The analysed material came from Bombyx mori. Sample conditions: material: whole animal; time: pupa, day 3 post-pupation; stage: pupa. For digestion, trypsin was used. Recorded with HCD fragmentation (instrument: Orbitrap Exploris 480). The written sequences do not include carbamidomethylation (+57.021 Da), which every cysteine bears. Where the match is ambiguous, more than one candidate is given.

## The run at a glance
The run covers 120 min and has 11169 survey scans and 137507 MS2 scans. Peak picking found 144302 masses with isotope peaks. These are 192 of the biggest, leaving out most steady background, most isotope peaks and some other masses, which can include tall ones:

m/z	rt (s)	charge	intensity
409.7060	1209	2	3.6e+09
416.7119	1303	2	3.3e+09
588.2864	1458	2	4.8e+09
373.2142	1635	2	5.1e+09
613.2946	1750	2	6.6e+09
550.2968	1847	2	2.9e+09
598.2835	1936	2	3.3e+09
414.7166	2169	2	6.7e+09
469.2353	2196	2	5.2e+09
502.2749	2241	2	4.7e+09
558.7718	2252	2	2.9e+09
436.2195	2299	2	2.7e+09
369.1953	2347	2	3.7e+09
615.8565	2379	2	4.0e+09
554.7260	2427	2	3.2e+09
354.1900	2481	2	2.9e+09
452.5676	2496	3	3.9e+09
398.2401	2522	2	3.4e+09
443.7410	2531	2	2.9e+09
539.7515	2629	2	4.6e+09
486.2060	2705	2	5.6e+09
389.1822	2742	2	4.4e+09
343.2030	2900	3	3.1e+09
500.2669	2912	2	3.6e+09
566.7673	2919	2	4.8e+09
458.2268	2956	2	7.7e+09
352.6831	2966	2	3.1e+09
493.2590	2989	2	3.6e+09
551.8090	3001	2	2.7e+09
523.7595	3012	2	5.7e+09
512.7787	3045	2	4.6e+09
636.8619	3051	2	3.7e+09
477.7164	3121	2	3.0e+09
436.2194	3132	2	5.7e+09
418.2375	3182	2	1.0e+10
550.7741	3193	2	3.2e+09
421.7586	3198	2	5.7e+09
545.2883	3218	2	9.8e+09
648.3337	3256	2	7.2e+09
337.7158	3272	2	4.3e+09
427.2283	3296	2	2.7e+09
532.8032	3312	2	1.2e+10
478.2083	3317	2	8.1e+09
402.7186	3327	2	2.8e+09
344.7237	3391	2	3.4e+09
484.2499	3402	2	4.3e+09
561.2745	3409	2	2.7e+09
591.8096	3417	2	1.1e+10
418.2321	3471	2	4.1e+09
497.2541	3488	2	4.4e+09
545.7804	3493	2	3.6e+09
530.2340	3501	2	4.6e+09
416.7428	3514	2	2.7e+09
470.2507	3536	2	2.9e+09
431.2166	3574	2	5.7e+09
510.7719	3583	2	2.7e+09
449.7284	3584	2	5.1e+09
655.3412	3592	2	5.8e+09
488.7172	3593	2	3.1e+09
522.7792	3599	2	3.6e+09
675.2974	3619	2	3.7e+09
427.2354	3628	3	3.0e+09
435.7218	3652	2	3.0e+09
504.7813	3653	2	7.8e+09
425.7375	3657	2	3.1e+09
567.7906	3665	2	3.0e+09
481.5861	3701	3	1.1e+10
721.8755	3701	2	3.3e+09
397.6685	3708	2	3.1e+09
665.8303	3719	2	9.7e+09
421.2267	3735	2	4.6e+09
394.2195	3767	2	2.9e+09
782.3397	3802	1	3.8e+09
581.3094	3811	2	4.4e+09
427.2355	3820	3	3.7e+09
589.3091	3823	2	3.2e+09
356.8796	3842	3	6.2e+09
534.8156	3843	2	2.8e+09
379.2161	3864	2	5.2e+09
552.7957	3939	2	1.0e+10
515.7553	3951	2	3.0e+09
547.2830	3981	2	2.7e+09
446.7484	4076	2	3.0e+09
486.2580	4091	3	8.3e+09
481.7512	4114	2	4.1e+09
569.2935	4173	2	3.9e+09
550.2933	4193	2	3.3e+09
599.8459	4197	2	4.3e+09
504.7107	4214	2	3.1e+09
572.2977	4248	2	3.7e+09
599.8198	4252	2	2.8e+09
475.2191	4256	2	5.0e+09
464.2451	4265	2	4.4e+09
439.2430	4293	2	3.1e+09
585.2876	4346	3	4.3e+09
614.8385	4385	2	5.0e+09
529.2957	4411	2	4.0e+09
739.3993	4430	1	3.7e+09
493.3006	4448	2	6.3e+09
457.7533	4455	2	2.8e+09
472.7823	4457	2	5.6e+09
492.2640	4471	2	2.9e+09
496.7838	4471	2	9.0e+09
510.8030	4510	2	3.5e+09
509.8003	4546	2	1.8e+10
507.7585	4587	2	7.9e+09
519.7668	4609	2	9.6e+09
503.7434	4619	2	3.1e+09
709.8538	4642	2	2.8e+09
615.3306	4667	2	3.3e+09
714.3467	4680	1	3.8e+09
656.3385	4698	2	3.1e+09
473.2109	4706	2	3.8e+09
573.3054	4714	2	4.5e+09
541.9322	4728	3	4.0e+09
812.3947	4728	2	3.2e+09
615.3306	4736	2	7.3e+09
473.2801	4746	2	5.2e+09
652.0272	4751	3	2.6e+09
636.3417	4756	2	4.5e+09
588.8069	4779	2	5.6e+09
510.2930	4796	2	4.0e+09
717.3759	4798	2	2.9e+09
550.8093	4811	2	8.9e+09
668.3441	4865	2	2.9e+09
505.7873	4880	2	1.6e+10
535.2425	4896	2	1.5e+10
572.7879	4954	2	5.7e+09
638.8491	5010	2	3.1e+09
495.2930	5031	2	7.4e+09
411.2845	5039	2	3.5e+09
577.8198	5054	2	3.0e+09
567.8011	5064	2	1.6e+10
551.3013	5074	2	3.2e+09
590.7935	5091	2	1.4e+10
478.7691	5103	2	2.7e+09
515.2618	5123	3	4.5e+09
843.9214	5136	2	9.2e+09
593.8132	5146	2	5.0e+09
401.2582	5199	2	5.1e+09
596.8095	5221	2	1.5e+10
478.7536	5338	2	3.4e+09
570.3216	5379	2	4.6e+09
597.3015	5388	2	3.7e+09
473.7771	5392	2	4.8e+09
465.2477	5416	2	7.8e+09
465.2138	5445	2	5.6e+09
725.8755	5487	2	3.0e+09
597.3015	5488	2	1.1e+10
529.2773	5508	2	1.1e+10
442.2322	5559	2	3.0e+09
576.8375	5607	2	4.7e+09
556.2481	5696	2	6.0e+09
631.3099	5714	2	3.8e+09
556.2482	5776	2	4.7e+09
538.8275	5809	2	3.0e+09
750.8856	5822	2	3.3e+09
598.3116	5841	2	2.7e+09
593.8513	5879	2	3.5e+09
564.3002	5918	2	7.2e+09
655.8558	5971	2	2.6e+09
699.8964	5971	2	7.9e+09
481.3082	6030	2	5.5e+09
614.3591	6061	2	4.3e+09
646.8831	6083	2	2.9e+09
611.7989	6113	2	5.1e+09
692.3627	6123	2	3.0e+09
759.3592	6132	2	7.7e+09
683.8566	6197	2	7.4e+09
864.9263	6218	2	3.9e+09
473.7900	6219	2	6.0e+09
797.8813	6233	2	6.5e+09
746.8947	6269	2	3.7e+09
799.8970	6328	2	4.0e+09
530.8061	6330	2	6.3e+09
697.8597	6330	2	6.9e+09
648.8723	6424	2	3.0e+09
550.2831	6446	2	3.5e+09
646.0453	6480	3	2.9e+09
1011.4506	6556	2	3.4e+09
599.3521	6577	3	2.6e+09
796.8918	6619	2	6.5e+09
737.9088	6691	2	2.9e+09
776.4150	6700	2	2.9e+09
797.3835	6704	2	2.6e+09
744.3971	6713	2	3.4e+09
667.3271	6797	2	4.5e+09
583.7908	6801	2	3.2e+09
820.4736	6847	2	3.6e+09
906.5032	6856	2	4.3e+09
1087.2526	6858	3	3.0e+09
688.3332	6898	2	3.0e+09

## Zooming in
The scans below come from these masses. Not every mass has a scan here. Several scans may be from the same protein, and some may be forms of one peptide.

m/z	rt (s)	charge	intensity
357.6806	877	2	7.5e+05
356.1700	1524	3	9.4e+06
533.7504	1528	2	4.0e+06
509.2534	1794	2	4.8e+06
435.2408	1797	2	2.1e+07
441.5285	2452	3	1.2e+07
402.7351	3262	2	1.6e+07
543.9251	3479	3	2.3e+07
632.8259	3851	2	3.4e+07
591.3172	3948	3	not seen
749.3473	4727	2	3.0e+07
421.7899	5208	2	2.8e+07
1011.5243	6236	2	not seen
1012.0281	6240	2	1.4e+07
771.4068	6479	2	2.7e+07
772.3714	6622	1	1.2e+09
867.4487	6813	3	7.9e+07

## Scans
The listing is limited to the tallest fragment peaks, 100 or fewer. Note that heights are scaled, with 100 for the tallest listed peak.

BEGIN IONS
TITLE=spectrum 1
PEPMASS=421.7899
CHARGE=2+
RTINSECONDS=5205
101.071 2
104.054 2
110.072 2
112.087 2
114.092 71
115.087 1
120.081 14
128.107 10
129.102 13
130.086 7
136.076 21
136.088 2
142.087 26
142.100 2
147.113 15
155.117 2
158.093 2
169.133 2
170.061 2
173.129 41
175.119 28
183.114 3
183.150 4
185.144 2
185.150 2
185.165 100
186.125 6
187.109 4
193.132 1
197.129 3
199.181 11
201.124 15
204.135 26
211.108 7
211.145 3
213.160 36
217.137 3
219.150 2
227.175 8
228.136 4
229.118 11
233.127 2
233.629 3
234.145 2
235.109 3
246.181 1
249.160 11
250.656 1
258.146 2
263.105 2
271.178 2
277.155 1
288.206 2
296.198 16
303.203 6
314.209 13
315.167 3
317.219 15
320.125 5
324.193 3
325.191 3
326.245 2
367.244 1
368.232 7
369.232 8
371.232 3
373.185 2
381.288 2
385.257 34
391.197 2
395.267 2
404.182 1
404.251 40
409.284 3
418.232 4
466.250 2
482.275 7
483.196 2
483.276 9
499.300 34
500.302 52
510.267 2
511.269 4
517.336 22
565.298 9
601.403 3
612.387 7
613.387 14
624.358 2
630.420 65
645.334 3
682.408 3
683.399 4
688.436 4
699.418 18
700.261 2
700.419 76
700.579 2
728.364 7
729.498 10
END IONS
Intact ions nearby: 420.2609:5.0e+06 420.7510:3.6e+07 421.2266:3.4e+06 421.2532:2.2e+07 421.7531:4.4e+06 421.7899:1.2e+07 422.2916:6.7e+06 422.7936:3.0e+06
Candidate: LVLISLGK [0.98]
Peak assignments:
185.165 a2+
630.420 y6+
404.251 y4+
213.160 b2+
204.135 y2+
517.336 y5+
296.198 int LIS-H2O
317.219 y3+
147.113 y1+
129.102 y1-H2O+
314.209 int LIS
130.086 y1-NH3+
186.125 y2-H2O+
187.109 y2-NH3+
371.232 int ISLG
326.245 b3+
258.146 int SLG
250.656 y5-NH3++

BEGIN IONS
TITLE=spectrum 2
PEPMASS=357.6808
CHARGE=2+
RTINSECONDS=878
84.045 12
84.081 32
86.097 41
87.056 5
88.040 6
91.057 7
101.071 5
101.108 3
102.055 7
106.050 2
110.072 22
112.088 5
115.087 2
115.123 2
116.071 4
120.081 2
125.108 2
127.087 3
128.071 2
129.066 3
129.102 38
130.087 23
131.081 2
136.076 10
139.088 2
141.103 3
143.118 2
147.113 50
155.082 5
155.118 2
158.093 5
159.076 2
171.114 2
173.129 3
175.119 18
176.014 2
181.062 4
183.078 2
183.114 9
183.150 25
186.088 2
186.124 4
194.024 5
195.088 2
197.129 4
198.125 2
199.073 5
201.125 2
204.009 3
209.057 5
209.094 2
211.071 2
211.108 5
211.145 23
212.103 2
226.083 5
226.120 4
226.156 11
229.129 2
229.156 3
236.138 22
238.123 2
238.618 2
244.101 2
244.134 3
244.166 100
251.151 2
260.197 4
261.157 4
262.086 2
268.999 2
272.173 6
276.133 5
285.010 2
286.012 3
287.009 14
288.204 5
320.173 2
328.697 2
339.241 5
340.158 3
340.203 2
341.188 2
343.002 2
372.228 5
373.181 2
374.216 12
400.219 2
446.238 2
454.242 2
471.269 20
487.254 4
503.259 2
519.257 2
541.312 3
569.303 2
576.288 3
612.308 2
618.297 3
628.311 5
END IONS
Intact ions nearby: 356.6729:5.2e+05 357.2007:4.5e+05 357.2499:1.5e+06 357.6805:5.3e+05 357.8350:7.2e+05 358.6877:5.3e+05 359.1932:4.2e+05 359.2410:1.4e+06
Candidate: none found

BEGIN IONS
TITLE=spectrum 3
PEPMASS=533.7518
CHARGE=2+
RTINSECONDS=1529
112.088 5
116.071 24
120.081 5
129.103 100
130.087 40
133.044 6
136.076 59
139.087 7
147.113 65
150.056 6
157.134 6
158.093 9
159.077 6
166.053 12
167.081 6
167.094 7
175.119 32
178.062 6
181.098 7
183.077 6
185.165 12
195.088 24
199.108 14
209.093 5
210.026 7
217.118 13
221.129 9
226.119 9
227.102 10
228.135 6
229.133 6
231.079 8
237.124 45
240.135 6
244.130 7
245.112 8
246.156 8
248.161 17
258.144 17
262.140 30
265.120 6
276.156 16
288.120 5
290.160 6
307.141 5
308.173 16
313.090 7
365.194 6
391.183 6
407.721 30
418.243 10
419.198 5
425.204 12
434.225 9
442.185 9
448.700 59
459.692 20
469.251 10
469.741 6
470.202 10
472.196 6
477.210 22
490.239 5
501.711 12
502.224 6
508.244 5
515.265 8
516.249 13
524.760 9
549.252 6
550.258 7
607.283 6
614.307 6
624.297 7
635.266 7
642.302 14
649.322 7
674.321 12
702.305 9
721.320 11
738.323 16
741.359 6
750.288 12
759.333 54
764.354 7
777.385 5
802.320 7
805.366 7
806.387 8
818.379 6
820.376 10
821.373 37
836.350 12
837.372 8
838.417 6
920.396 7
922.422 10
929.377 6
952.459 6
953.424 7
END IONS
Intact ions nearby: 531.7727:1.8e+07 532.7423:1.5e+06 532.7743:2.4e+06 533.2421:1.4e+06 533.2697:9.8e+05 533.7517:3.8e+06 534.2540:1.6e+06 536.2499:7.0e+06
Candidate: LGHGGGYYDK [0.99]
Peak assignments:
129.103 y1-H2O+
147.113 y1+
136.076 Imm-Y
448.700 y8++
759.333 y7+
130.087 y1-NH3+
262.140 y2+
477.210 y9++
308.173 b3+
642.302 b7+
425.204 y3+
702.305 y6+
245.112 y2-NH3+
805.366 b8+
920.396 b9+
624.297 b7-H2O+
244.130 y2-H2O+
614.307 a7+
365.194 b4+
290.160 b3-H2O+

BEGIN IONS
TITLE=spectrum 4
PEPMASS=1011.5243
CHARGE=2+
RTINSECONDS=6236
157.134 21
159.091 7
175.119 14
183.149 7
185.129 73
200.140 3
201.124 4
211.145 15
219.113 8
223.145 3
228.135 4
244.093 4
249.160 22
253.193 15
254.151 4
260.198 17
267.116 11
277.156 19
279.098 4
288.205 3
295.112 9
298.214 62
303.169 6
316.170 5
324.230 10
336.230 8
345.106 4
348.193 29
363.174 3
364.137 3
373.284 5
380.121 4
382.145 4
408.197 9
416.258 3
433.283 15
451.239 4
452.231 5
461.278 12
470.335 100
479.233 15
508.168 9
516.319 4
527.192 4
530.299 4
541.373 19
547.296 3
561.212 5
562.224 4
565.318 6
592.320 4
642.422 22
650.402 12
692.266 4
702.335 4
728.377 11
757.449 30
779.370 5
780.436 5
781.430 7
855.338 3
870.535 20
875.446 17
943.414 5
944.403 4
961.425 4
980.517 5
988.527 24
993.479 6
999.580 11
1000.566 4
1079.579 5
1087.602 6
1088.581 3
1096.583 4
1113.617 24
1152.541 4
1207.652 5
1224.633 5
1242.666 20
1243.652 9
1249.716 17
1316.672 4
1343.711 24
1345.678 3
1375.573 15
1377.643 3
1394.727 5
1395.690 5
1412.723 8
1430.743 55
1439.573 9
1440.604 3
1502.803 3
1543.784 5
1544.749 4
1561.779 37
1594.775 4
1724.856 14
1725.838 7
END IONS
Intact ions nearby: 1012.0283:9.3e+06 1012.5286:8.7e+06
Candidate: IALYMSTENEIDTAPLIK [0.99]
Peak assignments:
470.335 y4+
185.129 b2+
298.214 b3+
1430.743 y13+
1561.779 y14+
757.449 y7+
348.193 int ALY
1113.617 y10+
1343.711 y12+
642.422 y6+
249.160 int LY-CO
157.134 a2+
870.535 y8+
1242.666 y11+
277.156 int LY
541.373 y5+
260.198 y2+
211.145 int PL
433.283 a4+
479.233 int ALYM
1724.856 y15+
461.278 b4+
267.116 int YM-CO
999.580 y9+
324.230 int PLI
295.112 int YM
408.197 int LYM
1412.723 y13-H2O+
183.149 int PL-CO
1543.784 y14-H2O+
373.284 y3+
382.145 int YMS
592.320 b5+
244.093 int EN
1544.749 y14-NH3+
364.137 int YMS-H2O

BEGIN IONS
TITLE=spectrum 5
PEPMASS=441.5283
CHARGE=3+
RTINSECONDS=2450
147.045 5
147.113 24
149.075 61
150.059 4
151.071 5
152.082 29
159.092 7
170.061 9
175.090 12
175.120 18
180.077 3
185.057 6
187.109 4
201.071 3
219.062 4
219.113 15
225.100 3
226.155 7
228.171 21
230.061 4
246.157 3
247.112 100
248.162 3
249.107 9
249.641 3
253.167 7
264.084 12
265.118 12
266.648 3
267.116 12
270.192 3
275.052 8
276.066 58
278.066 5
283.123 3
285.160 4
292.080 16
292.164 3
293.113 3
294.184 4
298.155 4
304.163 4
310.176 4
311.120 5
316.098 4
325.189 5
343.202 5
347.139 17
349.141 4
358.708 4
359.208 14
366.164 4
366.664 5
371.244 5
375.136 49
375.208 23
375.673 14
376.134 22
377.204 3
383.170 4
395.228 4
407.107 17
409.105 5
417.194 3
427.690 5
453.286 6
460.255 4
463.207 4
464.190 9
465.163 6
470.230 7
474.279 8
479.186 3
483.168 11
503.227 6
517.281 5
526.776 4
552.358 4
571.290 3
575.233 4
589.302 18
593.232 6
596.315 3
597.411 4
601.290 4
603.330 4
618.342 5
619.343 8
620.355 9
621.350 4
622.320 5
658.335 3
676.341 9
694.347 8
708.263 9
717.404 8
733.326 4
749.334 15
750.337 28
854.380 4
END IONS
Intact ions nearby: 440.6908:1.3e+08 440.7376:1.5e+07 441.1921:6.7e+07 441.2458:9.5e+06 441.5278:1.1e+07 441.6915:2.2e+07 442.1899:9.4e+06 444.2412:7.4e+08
Candidate: unidentified

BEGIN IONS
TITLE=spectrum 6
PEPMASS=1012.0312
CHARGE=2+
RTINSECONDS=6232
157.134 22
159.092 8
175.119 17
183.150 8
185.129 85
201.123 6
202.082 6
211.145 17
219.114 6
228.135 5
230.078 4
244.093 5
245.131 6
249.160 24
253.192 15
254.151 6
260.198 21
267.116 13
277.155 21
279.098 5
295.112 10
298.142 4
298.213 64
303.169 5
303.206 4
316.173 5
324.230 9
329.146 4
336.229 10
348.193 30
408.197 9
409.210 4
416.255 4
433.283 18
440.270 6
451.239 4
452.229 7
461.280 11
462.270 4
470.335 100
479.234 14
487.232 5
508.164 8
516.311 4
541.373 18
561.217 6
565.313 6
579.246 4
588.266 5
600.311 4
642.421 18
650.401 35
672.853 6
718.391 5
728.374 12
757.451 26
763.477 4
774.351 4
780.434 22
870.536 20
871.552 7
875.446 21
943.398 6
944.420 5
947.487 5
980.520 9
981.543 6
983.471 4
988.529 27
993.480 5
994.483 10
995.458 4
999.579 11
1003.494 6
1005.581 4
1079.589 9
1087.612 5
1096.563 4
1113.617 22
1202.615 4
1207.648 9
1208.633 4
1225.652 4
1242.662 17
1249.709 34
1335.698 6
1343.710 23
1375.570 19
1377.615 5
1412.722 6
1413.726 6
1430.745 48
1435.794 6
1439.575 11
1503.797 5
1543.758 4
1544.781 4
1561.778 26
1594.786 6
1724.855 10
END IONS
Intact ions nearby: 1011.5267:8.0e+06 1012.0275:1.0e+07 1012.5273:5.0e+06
Candidate: IALYMSTENEIDTAPLIK at M+1 [0.99]
Peak assignments:
470.335 y4+
185.129 b2+
298.213 b3+
1430.745 y13+
348.193 int ALY
757.451 y7+
1561.778 y14+
249.160 int LY-CO
1343.710 y12+
1113.617 y10+
157.134 a2+
277.155 int LY
260.198 y2+
870.536 y8+
642.421 y6+
541.373 y5+
433.283 a4+
1242.662 y11+
211.145 int PL
479.234 int ALYM
267.116 int YM-CO
999.579 y9+
461.280 b4+
295.112 int YM
1724.855 y15+
324.230 int PLI
408.197 int LYM
183.150 int PL-CO
1413.726 y13-NH3+
1412.722 y13-H2O+
244.093 int EN

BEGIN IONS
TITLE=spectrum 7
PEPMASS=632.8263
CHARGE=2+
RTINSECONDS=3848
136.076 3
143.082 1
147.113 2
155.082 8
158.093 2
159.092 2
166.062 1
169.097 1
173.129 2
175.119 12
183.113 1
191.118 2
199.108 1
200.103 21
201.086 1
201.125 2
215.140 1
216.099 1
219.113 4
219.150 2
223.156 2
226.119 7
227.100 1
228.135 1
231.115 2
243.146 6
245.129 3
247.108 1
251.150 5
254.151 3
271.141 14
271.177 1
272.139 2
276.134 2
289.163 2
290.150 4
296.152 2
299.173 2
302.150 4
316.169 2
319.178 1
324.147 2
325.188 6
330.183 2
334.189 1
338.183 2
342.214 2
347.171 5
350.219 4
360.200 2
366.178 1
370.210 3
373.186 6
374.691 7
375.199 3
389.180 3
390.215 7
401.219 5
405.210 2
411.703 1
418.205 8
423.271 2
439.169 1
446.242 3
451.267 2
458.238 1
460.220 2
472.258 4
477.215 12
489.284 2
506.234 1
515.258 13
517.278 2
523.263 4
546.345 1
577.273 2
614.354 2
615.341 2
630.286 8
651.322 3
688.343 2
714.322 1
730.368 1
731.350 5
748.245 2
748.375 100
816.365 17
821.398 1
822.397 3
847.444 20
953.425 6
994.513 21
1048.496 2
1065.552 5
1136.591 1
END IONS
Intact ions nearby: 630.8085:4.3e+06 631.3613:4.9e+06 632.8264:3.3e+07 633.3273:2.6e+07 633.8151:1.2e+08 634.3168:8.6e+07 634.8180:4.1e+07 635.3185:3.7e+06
Candidate: GAAAFVPQYAGGR [0.99]
Peak assignments:
748.375 y7+
994.513 y9+
200.103 b3+
847.444 y8+
271.141 b4+
175.119 y1+
418.205 b5+
374.691 y7++
390.215 a5+
226.119 int PQ
325.188 int VPQ
243.146 a4+
731.350 y7-NH3+
1065.552 y10+
290.150 int AAF
219.113 int AF
523.263 y5+
472.258 int FVPQ
136.076 Imm-Y
651.322 y6+
389.180 int PQY
489.284 a6+
191.118 int AF-CO
360.200 y4+
517.278 b6+
289.163 y3+
158.093 y1-NH3+
460.220 int PQYA
272.139 y3-NH3+
366.178 y7-NH3++
143.082 int AA
506.234 y5-NH3+
1136.591 y11+
Probable co-eluting peptide: ISIHWDGPADR (2+, m/z 633.82): b2+ 201.125, b4+ 451.267, y4+ 458.238, y5+ 515.258, y6+ 630.286, y7+ 816.365, y8+ 953.425

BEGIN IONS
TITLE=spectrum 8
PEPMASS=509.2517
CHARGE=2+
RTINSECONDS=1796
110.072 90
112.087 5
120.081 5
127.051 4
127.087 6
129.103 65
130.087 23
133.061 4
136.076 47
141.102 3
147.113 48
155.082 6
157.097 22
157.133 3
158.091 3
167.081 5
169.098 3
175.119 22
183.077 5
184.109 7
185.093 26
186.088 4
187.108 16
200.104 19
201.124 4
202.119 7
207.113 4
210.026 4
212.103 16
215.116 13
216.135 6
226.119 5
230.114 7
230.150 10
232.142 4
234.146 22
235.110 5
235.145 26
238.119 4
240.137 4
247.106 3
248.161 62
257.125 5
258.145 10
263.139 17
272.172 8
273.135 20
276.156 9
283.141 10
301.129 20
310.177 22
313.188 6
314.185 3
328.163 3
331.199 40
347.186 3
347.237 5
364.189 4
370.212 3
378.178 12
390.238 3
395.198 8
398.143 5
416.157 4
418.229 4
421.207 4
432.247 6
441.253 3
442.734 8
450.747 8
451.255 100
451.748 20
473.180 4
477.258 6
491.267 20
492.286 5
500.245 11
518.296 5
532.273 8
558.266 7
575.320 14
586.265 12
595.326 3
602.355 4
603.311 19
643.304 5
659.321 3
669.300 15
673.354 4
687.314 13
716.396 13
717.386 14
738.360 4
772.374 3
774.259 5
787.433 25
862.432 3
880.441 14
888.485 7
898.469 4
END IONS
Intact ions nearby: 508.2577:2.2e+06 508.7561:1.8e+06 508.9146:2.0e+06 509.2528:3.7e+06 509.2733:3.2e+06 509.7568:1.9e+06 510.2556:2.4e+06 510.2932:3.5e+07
Candidate: HYDGLTPSK [0.90]
Peak assignments:
110.072 Imm-H
129.103 y1-H2O+
147.113 y1+
136.076 Imm-Y
331.199 y3+
130.087 y1-NH3+
234.146 y2+
301.129 b2+
273.135 a2+
669.300 b6-H2O+
717.386 y7+
880.441 y8+
687.314 b6+
586.265 b5+
500.245 parent-H2O++
558.266 a5+
432.247 y4+
313.188 y3-H2O+
216.135 y2-H2O+
398.143 b3-H2O+
473.180 b4+
602.355 y6+
416.157 b3+
862.432 y8-H2O+
659.321 a6+

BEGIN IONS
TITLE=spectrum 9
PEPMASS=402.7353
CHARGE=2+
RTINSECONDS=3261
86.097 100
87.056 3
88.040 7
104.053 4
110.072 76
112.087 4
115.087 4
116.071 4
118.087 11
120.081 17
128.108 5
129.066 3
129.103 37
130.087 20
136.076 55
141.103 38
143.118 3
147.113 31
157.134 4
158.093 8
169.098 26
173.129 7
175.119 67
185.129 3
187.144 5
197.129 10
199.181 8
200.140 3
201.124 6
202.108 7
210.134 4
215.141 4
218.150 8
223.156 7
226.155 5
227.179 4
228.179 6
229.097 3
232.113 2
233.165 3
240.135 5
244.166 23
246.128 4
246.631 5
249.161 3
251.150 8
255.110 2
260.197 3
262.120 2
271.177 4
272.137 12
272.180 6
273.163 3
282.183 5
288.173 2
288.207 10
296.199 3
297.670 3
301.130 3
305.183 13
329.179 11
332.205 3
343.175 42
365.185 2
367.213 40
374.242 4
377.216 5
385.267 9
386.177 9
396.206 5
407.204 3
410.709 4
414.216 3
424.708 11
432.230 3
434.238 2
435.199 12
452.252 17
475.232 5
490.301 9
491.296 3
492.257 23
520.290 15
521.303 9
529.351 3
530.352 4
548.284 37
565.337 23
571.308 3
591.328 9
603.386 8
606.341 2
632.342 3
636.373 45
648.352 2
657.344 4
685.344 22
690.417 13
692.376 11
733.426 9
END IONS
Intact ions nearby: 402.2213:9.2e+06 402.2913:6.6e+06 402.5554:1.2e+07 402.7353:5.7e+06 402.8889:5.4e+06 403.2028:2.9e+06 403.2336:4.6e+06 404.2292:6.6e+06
Candidate: APALFSAK [0.99]
Peak assignments:
86.097 Imm-L/I
636.373 y6+
367.213 y7++
141.103 a2+
129.103 y1-H2O+
147.113 y1+
169.098 b2+
565.337 y5+
130.087 y1-NH3+
120.081 Imm-F
452.252 y4+
305.183 y3+
733.426 y7+
218.150 y2+
201.124 y2-NH3+
282.183 int PAL
240.135 b3+
200.140 y2-H2O+
434.238 y4-H2O+

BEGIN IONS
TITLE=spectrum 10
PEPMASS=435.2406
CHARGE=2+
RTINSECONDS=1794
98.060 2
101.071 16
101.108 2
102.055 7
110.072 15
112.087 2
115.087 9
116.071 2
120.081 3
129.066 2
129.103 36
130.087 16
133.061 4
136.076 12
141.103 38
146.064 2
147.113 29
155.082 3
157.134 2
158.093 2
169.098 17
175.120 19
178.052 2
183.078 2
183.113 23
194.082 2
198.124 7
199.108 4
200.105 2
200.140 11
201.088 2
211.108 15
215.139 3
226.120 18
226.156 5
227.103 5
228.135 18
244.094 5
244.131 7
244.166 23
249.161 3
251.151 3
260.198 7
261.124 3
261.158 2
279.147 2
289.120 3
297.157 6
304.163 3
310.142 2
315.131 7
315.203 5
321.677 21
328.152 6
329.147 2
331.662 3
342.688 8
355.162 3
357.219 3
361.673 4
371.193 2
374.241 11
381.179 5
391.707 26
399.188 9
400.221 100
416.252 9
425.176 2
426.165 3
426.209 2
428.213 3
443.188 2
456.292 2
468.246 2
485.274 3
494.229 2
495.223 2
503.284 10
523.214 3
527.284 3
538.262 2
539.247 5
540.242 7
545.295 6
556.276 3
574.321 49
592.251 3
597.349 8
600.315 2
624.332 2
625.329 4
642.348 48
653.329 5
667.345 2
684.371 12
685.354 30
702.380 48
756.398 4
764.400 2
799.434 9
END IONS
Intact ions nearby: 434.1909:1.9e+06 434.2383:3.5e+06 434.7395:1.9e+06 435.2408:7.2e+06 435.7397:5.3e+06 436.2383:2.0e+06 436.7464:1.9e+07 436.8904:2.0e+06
Candidate: LNPETAPK [0.99]
Peak assignments:
642.348 y6+
129.103 y1-H2O+
147.113 y1+
244.166 y2+
321.677 y6++
228.135 b2+
130.087 y1-NH3+
211.108 b2-NH3+
200.140 a2+
416.252 y4+
399.188 int PETA
102.055 Imm-E
328.152 int PET
545.295 y5+
315.203 y3+
226.156 y2-H2O+
756.398 y7+
527.284 y5-H2O+
101.108 Imm-K
624.332 y6-H2O+
310.142 int PET-H2O

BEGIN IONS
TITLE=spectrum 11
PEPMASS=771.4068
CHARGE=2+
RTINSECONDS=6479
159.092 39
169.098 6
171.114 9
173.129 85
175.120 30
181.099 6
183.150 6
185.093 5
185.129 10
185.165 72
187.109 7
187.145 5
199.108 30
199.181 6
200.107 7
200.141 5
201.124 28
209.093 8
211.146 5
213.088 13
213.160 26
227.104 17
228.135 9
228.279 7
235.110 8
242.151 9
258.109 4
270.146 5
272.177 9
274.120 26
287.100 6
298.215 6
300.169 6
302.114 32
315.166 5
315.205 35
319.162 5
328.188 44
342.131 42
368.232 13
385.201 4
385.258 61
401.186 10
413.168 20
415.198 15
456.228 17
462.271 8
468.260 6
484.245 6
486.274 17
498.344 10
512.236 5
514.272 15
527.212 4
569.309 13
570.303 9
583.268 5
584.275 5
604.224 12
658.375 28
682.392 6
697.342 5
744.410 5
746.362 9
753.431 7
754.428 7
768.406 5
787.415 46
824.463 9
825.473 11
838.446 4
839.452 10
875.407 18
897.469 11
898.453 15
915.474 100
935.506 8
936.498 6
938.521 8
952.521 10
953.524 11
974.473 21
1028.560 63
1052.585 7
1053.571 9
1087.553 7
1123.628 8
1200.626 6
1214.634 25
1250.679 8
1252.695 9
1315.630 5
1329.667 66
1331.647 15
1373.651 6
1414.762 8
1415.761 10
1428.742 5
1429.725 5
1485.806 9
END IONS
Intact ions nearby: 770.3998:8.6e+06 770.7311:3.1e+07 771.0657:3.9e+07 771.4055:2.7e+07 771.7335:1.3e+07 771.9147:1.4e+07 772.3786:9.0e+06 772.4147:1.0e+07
Candidate: IVDWLQECIPLR [0.90]
Peak assignments:
915.474 y7+
185.165 a2+
1329.667 y10+
1028.560 y8+
385.258 y3+
787.415 y6+
328.188 b3+
159.092 Imm-W
302.114 int DW
175.120 y1+
658.375 y5+
274.120 int DW-CO
213.160 b2+
1214.634 y9+
486.274 a4+
514.272 b4+
415.198 int DWL
898.453 y7-NH3+
368.232 y3-NH3+
897.469 y7-H2O+
401.186 int VDW
498.344 y4+
272.177 int WL-CO
242.151 int LQ
183.150 int IP-CO
300.169 int WL
211.146 int IP
1428.742 y11+
258.109 int QE
385.201 y6-H2O++
Probable co-eluting peptide: SINPDEAVAYGAAVQAAILHGDK (3+, m/z 770.73): b2+ 201.124, b3+ 315.166, y3+ 319.162, y5+ 569.309, y6+ 682.392, y7+ 753.431, y8+ 824.463, y9+ 952.521

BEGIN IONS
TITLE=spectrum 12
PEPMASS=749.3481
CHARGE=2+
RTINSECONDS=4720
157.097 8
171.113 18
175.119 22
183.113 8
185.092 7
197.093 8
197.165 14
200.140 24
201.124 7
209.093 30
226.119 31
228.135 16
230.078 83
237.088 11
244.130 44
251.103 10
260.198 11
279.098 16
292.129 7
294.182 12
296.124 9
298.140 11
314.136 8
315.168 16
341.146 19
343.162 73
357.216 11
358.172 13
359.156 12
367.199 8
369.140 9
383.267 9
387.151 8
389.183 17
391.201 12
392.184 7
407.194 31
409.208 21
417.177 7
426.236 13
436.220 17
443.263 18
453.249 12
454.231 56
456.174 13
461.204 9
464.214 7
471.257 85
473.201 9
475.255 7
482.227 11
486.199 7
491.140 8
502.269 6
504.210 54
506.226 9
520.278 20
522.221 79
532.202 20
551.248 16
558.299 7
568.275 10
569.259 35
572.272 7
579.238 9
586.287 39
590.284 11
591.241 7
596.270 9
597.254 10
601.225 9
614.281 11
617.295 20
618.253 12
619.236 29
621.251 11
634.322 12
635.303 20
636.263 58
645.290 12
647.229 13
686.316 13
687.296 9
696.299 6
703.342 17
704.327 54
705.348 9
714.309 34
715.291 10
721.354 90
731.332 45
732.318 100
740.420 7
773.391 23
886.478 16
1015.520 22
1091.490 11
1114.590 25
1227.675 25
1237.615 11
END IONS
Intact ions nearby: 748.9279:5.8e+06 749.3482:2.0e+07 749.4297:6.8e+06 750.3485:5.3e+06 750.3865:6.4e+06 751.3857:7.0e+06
Candidate: unidentified

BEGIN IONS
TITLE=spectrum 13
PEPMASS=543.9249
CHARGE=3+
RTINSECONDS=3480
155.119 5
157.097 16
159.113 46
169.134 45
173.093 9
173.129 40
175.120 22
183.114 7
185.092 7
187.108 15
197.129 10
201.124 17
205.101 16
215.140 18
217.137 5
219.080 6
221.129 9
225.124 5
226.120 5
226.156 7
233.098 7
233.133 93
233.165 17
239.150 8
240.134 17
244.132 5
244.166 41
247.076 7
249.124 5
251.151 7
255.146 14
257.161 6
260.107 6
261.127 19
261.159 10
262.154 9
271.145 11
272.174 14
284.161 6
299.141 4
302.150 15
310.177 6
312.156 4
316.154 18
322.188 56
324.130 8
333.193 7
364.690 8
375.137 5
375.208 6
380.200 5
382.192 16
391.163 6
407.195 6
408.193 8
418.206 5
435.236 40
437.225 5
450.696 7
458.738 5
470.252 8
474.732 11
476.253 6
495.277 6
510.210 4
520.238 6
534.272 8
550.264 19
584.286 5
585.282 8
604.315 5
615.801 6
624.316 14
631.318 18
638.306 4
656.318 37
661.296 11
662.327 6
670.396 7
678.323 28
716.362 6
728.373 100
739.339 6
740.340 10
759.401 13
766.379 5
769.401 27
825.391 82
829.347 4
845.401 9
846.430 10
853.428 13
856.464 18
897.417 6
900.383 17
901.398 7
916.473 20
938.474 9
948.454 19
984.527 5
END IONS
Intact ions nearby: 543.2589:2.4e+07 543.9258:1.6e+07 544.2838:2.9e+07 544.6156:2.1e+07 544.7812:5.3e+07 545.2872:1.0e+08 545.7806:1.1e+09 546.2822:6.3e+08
Candidate: MLHLETGDEQTMPK [0.90]
Peak assignments:
244.166 y2+
382.192 b3+
624.316 b5+
226.156 y2-H2O+
495.277 b4+
476.253 y4+
897.417 b8+
375.208 y3+
604.315 y5+
217.137 a2+
Probable co-eluting peptide: M[+15.9949]IFQDYPR (2+, m/z 543.26): y1+ 175.120, b2+ 261.127, y2+ 272.174, b3+ 408.193, y3+ 435.236, y4+ 550.264, y5+ 678.323, y6+ 825.391, y7+ 938.474

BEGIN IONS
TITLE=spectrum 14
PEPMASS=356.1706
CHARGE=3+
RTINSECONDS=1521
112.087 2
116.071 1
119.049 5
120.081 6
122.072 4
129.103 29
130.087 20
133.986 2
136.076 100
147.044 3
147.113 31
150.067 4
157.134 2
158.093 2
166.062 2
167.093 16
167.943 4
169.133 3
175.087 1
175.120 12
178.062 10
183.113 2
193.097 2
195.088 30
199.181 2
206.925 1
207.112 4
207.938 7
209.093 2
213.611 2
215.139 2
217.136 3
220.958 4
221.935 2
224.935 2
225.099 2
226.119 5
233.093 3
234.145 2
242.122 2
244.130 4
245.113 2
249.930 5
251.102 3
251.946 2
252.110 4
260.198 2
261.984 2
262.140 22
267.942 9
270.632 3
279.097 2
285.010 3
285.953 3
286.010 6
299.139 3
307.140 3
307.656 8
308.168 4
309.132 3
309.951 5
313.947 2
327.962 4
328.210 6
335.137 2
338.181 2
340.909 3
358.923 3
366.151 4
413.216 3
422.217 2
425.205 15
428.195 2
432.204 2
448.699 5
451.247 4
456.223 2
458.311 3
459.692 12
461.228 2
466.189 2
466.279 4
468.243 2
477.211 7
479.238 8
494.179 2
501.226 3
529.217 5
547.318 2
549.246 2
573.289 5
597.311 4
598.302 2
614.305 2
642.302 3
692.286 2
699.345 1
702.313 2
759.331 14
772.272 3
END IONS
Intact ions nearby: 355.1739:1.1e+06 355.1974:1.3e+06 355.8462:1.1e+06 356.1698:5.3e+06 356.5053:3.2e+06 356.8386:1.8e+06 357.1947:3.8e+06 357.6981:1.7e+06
The same neutral mass as scan 3, at another charge and at about the same time. The peaks in common include scan 3's b7+, y1+, y2+, y3+, y6+, y7+, y8++ and y9++.
Candidate: LGHGGGYYDK [0.99]
Peak assignments:
136.076 Imm-Y
147.113 y1+
195.088 int GH
129.103 y1-H2O+
262.140 y2+
130.087 y1-NH3+
167.093 int GH-CO
425.205 y3+
759.331 y7+
479.238 b6+
477.211 y9++
448.699 y8++
252.110 int GHG
244.130 y2-H2O+
642.302 b7+
309.132 int GHGG
251.102 int YD-CO
461.228 b6-H2O+
614.305 a7+
335.137 int GGGY
279.097 int YD
702.313 y6+
245.113 y2-NH3+
422.217 b5+

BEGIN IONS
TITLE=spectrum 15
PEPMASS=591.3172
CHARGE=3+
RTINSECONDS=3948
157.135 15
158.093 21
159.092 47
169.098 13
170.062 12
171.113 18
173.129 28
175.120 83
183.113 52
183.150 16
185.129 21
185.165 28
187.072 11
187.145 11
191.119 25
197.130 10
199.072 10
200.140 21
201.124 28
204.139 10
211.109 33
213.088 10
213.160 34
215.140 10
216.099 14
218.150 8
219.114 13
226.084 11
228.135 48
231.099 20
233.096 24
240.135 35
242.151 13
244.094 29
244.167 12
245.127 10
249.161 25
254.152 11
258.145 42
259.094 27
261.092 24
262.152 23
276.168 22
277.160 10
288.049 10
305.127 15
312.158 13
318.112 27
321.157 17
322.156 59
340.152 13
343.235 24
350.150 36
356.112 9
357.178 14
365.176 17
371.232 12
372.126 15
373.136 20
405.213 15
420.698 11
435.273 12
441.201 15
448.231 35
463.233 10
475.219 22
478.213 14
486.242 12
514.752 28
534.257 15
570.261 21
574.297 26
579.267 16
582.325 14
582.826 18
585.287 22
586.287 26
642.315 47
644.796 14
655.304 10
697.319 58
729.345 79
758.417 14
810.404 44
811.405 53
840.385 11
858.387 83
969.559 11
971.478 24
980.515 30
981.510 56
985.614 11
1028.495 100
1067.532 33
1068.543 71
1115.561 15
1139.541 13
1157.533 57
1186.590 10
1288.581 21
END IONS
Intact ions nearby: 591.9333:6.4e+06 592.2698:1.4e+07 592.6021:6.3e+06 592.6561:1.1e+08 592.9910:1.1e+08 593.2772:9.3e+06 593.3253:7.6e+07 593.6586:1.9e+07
Candidate: LVLYPASGTQTTHLDR [0.90]
Peak assignments:
1028.495 y9+
175.120 y1+
642.315 y12++
213.160 b2+
514.752 y9++
185.165 a2+
971.478 y8+
585.287 y11-NH3++
158.093 y1-NH3+
1115.561 y10+
312.158 y5-H2O++
486.242 y8++
1186.590 y11+

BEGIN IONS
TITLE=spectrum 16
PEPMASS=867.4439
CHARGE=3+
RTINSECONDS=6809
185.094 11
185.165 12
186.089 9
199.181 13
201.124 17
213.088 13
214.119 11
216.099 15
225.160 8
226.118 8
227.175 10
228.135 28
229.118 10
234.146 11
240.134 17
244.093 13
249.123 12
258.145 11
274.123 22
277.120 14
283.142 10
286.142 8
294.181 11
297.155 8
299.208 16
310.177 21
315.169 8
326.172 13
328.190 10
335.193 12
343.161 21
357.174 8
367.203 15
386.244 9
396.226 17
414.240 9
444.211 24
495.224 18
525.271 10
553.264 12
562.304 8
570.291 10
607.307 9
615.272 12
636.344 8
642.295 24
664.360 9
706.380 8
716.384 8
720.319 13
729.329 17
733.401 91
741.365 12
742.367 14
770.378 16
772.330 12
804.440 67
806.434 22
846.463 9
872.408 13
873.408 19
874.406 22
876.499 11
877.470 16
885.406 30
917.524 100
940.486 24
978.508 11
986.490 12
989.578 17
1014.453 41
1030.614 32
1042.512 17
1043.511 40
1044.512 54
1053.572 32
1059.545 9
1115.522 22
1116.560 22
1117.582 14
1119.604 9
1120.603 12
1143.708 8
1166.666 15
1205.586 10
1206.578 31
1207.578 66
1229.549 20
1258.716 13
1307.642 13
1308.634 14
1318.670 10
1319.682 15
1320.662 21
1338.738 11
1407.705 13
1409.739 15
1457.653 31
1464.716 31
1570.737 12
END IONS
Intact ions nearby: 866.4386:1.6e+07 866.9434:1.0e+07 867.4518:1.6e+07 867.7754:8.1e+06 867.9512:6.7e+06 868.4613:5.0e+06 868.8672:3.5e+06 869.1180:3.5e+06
Candidate: DQARDDALETGGLDLIIAPGVAFSR [0.90]
Peak assignments:
917.524 y9+
733.401 y7+
804.440 y8+
1014.453 b9+
1030.614 y10+
1457.653 b14+
885.406 b8+
228.135 int GGL
343.161 int GGLD
1229.549 b12+
729.329 b14++
216.099 a2+
367.203 y7++
1258.716 y12+
244.093 b2+
720.319 b14-H2O++
615.272 b12++
1570.737 b15+
772.330 b7+
716.384 y7-NH3+
562.304 y5-NH3+
636.344 y6+
226.118 int APG
286.142 int GLD

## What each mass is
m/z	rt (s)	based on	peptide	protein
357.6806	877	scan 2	no label	-
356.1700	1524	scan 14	LGHGGGYYDK	5-formyltetrahydrofolate cyclo-ligase (A0A8R2M4S6)
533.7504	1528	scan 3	LGHGGGYYDK	5-formyltetrahydrofolate cyclo-ligase (A0A8R2M4S6)
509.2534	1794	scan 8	HYDGLTPSK	CRAL-TRIO domain-containing protein (A0A8R1WMZ9)
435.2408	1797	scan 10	LNPETAPK	5-formyltetrahydrofolate cyclo-ligase (A0A8R2M4S6)
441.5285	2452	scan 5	no label	-
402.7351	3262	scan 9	APALFSAK	G-protein coupled receptors family 2 profile 2 domain-containing protein (A0A8R1WIP3)
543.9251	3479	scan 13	MLHLETGDEQTMPK	5-formyltetrahydrofolate cyclo-ligase (A0A8R2M4S6)
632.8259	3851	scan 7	GAAAFVPQYAGGR	5-formyltetrahydrofolate cyclo-ligase (A0A8R2M4S6)
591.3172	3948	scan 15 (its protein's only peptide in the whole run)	LVLYPASGTQTTHLDR	Uncharacterized protein (A0A8R1WKT7) (rests on one peptide)
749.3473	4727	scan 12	no label	-
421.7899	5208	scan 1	LVLISLGK	G-protein coupled receptors family 2 profile 2 domain-containing protein (A0A8R1WIP3)
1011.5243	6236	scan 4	IALYMSTENEIDTAPLIK	5-formyltetrahydrofolate cyclo-ligase (A0A8R2M4S6)
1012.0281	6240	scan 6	IALYMSTENEIDTAPLIK at M+1	5-formyltetrahydrofolate cyclo-ligase (A0A8R2M4S6)
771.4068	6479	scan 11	IVDWLQECIPLR	CRAL-TRIO domain-containing protein (A0A8R1WMZ9)
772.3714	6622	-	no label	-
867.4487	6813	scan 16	DQARDDALETGGLDLIIAPGVAFSR	5-formyltetrahydrofolate cyclo-ligase (A0A8R2M4S6)

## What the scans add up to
- Scans 1 and 9: 2 peptides of G-protein coupled receptors family 2 profile 2 domain-containing protein (A0A8R1WIP3). These scans cover residues 72-79 and 214-221 of its 409 residues.
- Scans 3, 4, 6, 7, 10, 13, 14 and 16: 6 peptides of 5-formyltetrahydrofolate cyclo-ligase (A0A8R2M4S6). These scans cover residues 52-69, 75-87, 90-103, 114-138, 143-152 and 159-166 of its 196 residues.
- Scans 8 and 11: 2 peptides of CRAL-TRIO domain-containing protein (A0A8R1WMZ9). These scans cover residues 123-131 and 220-231 of its 322 residues.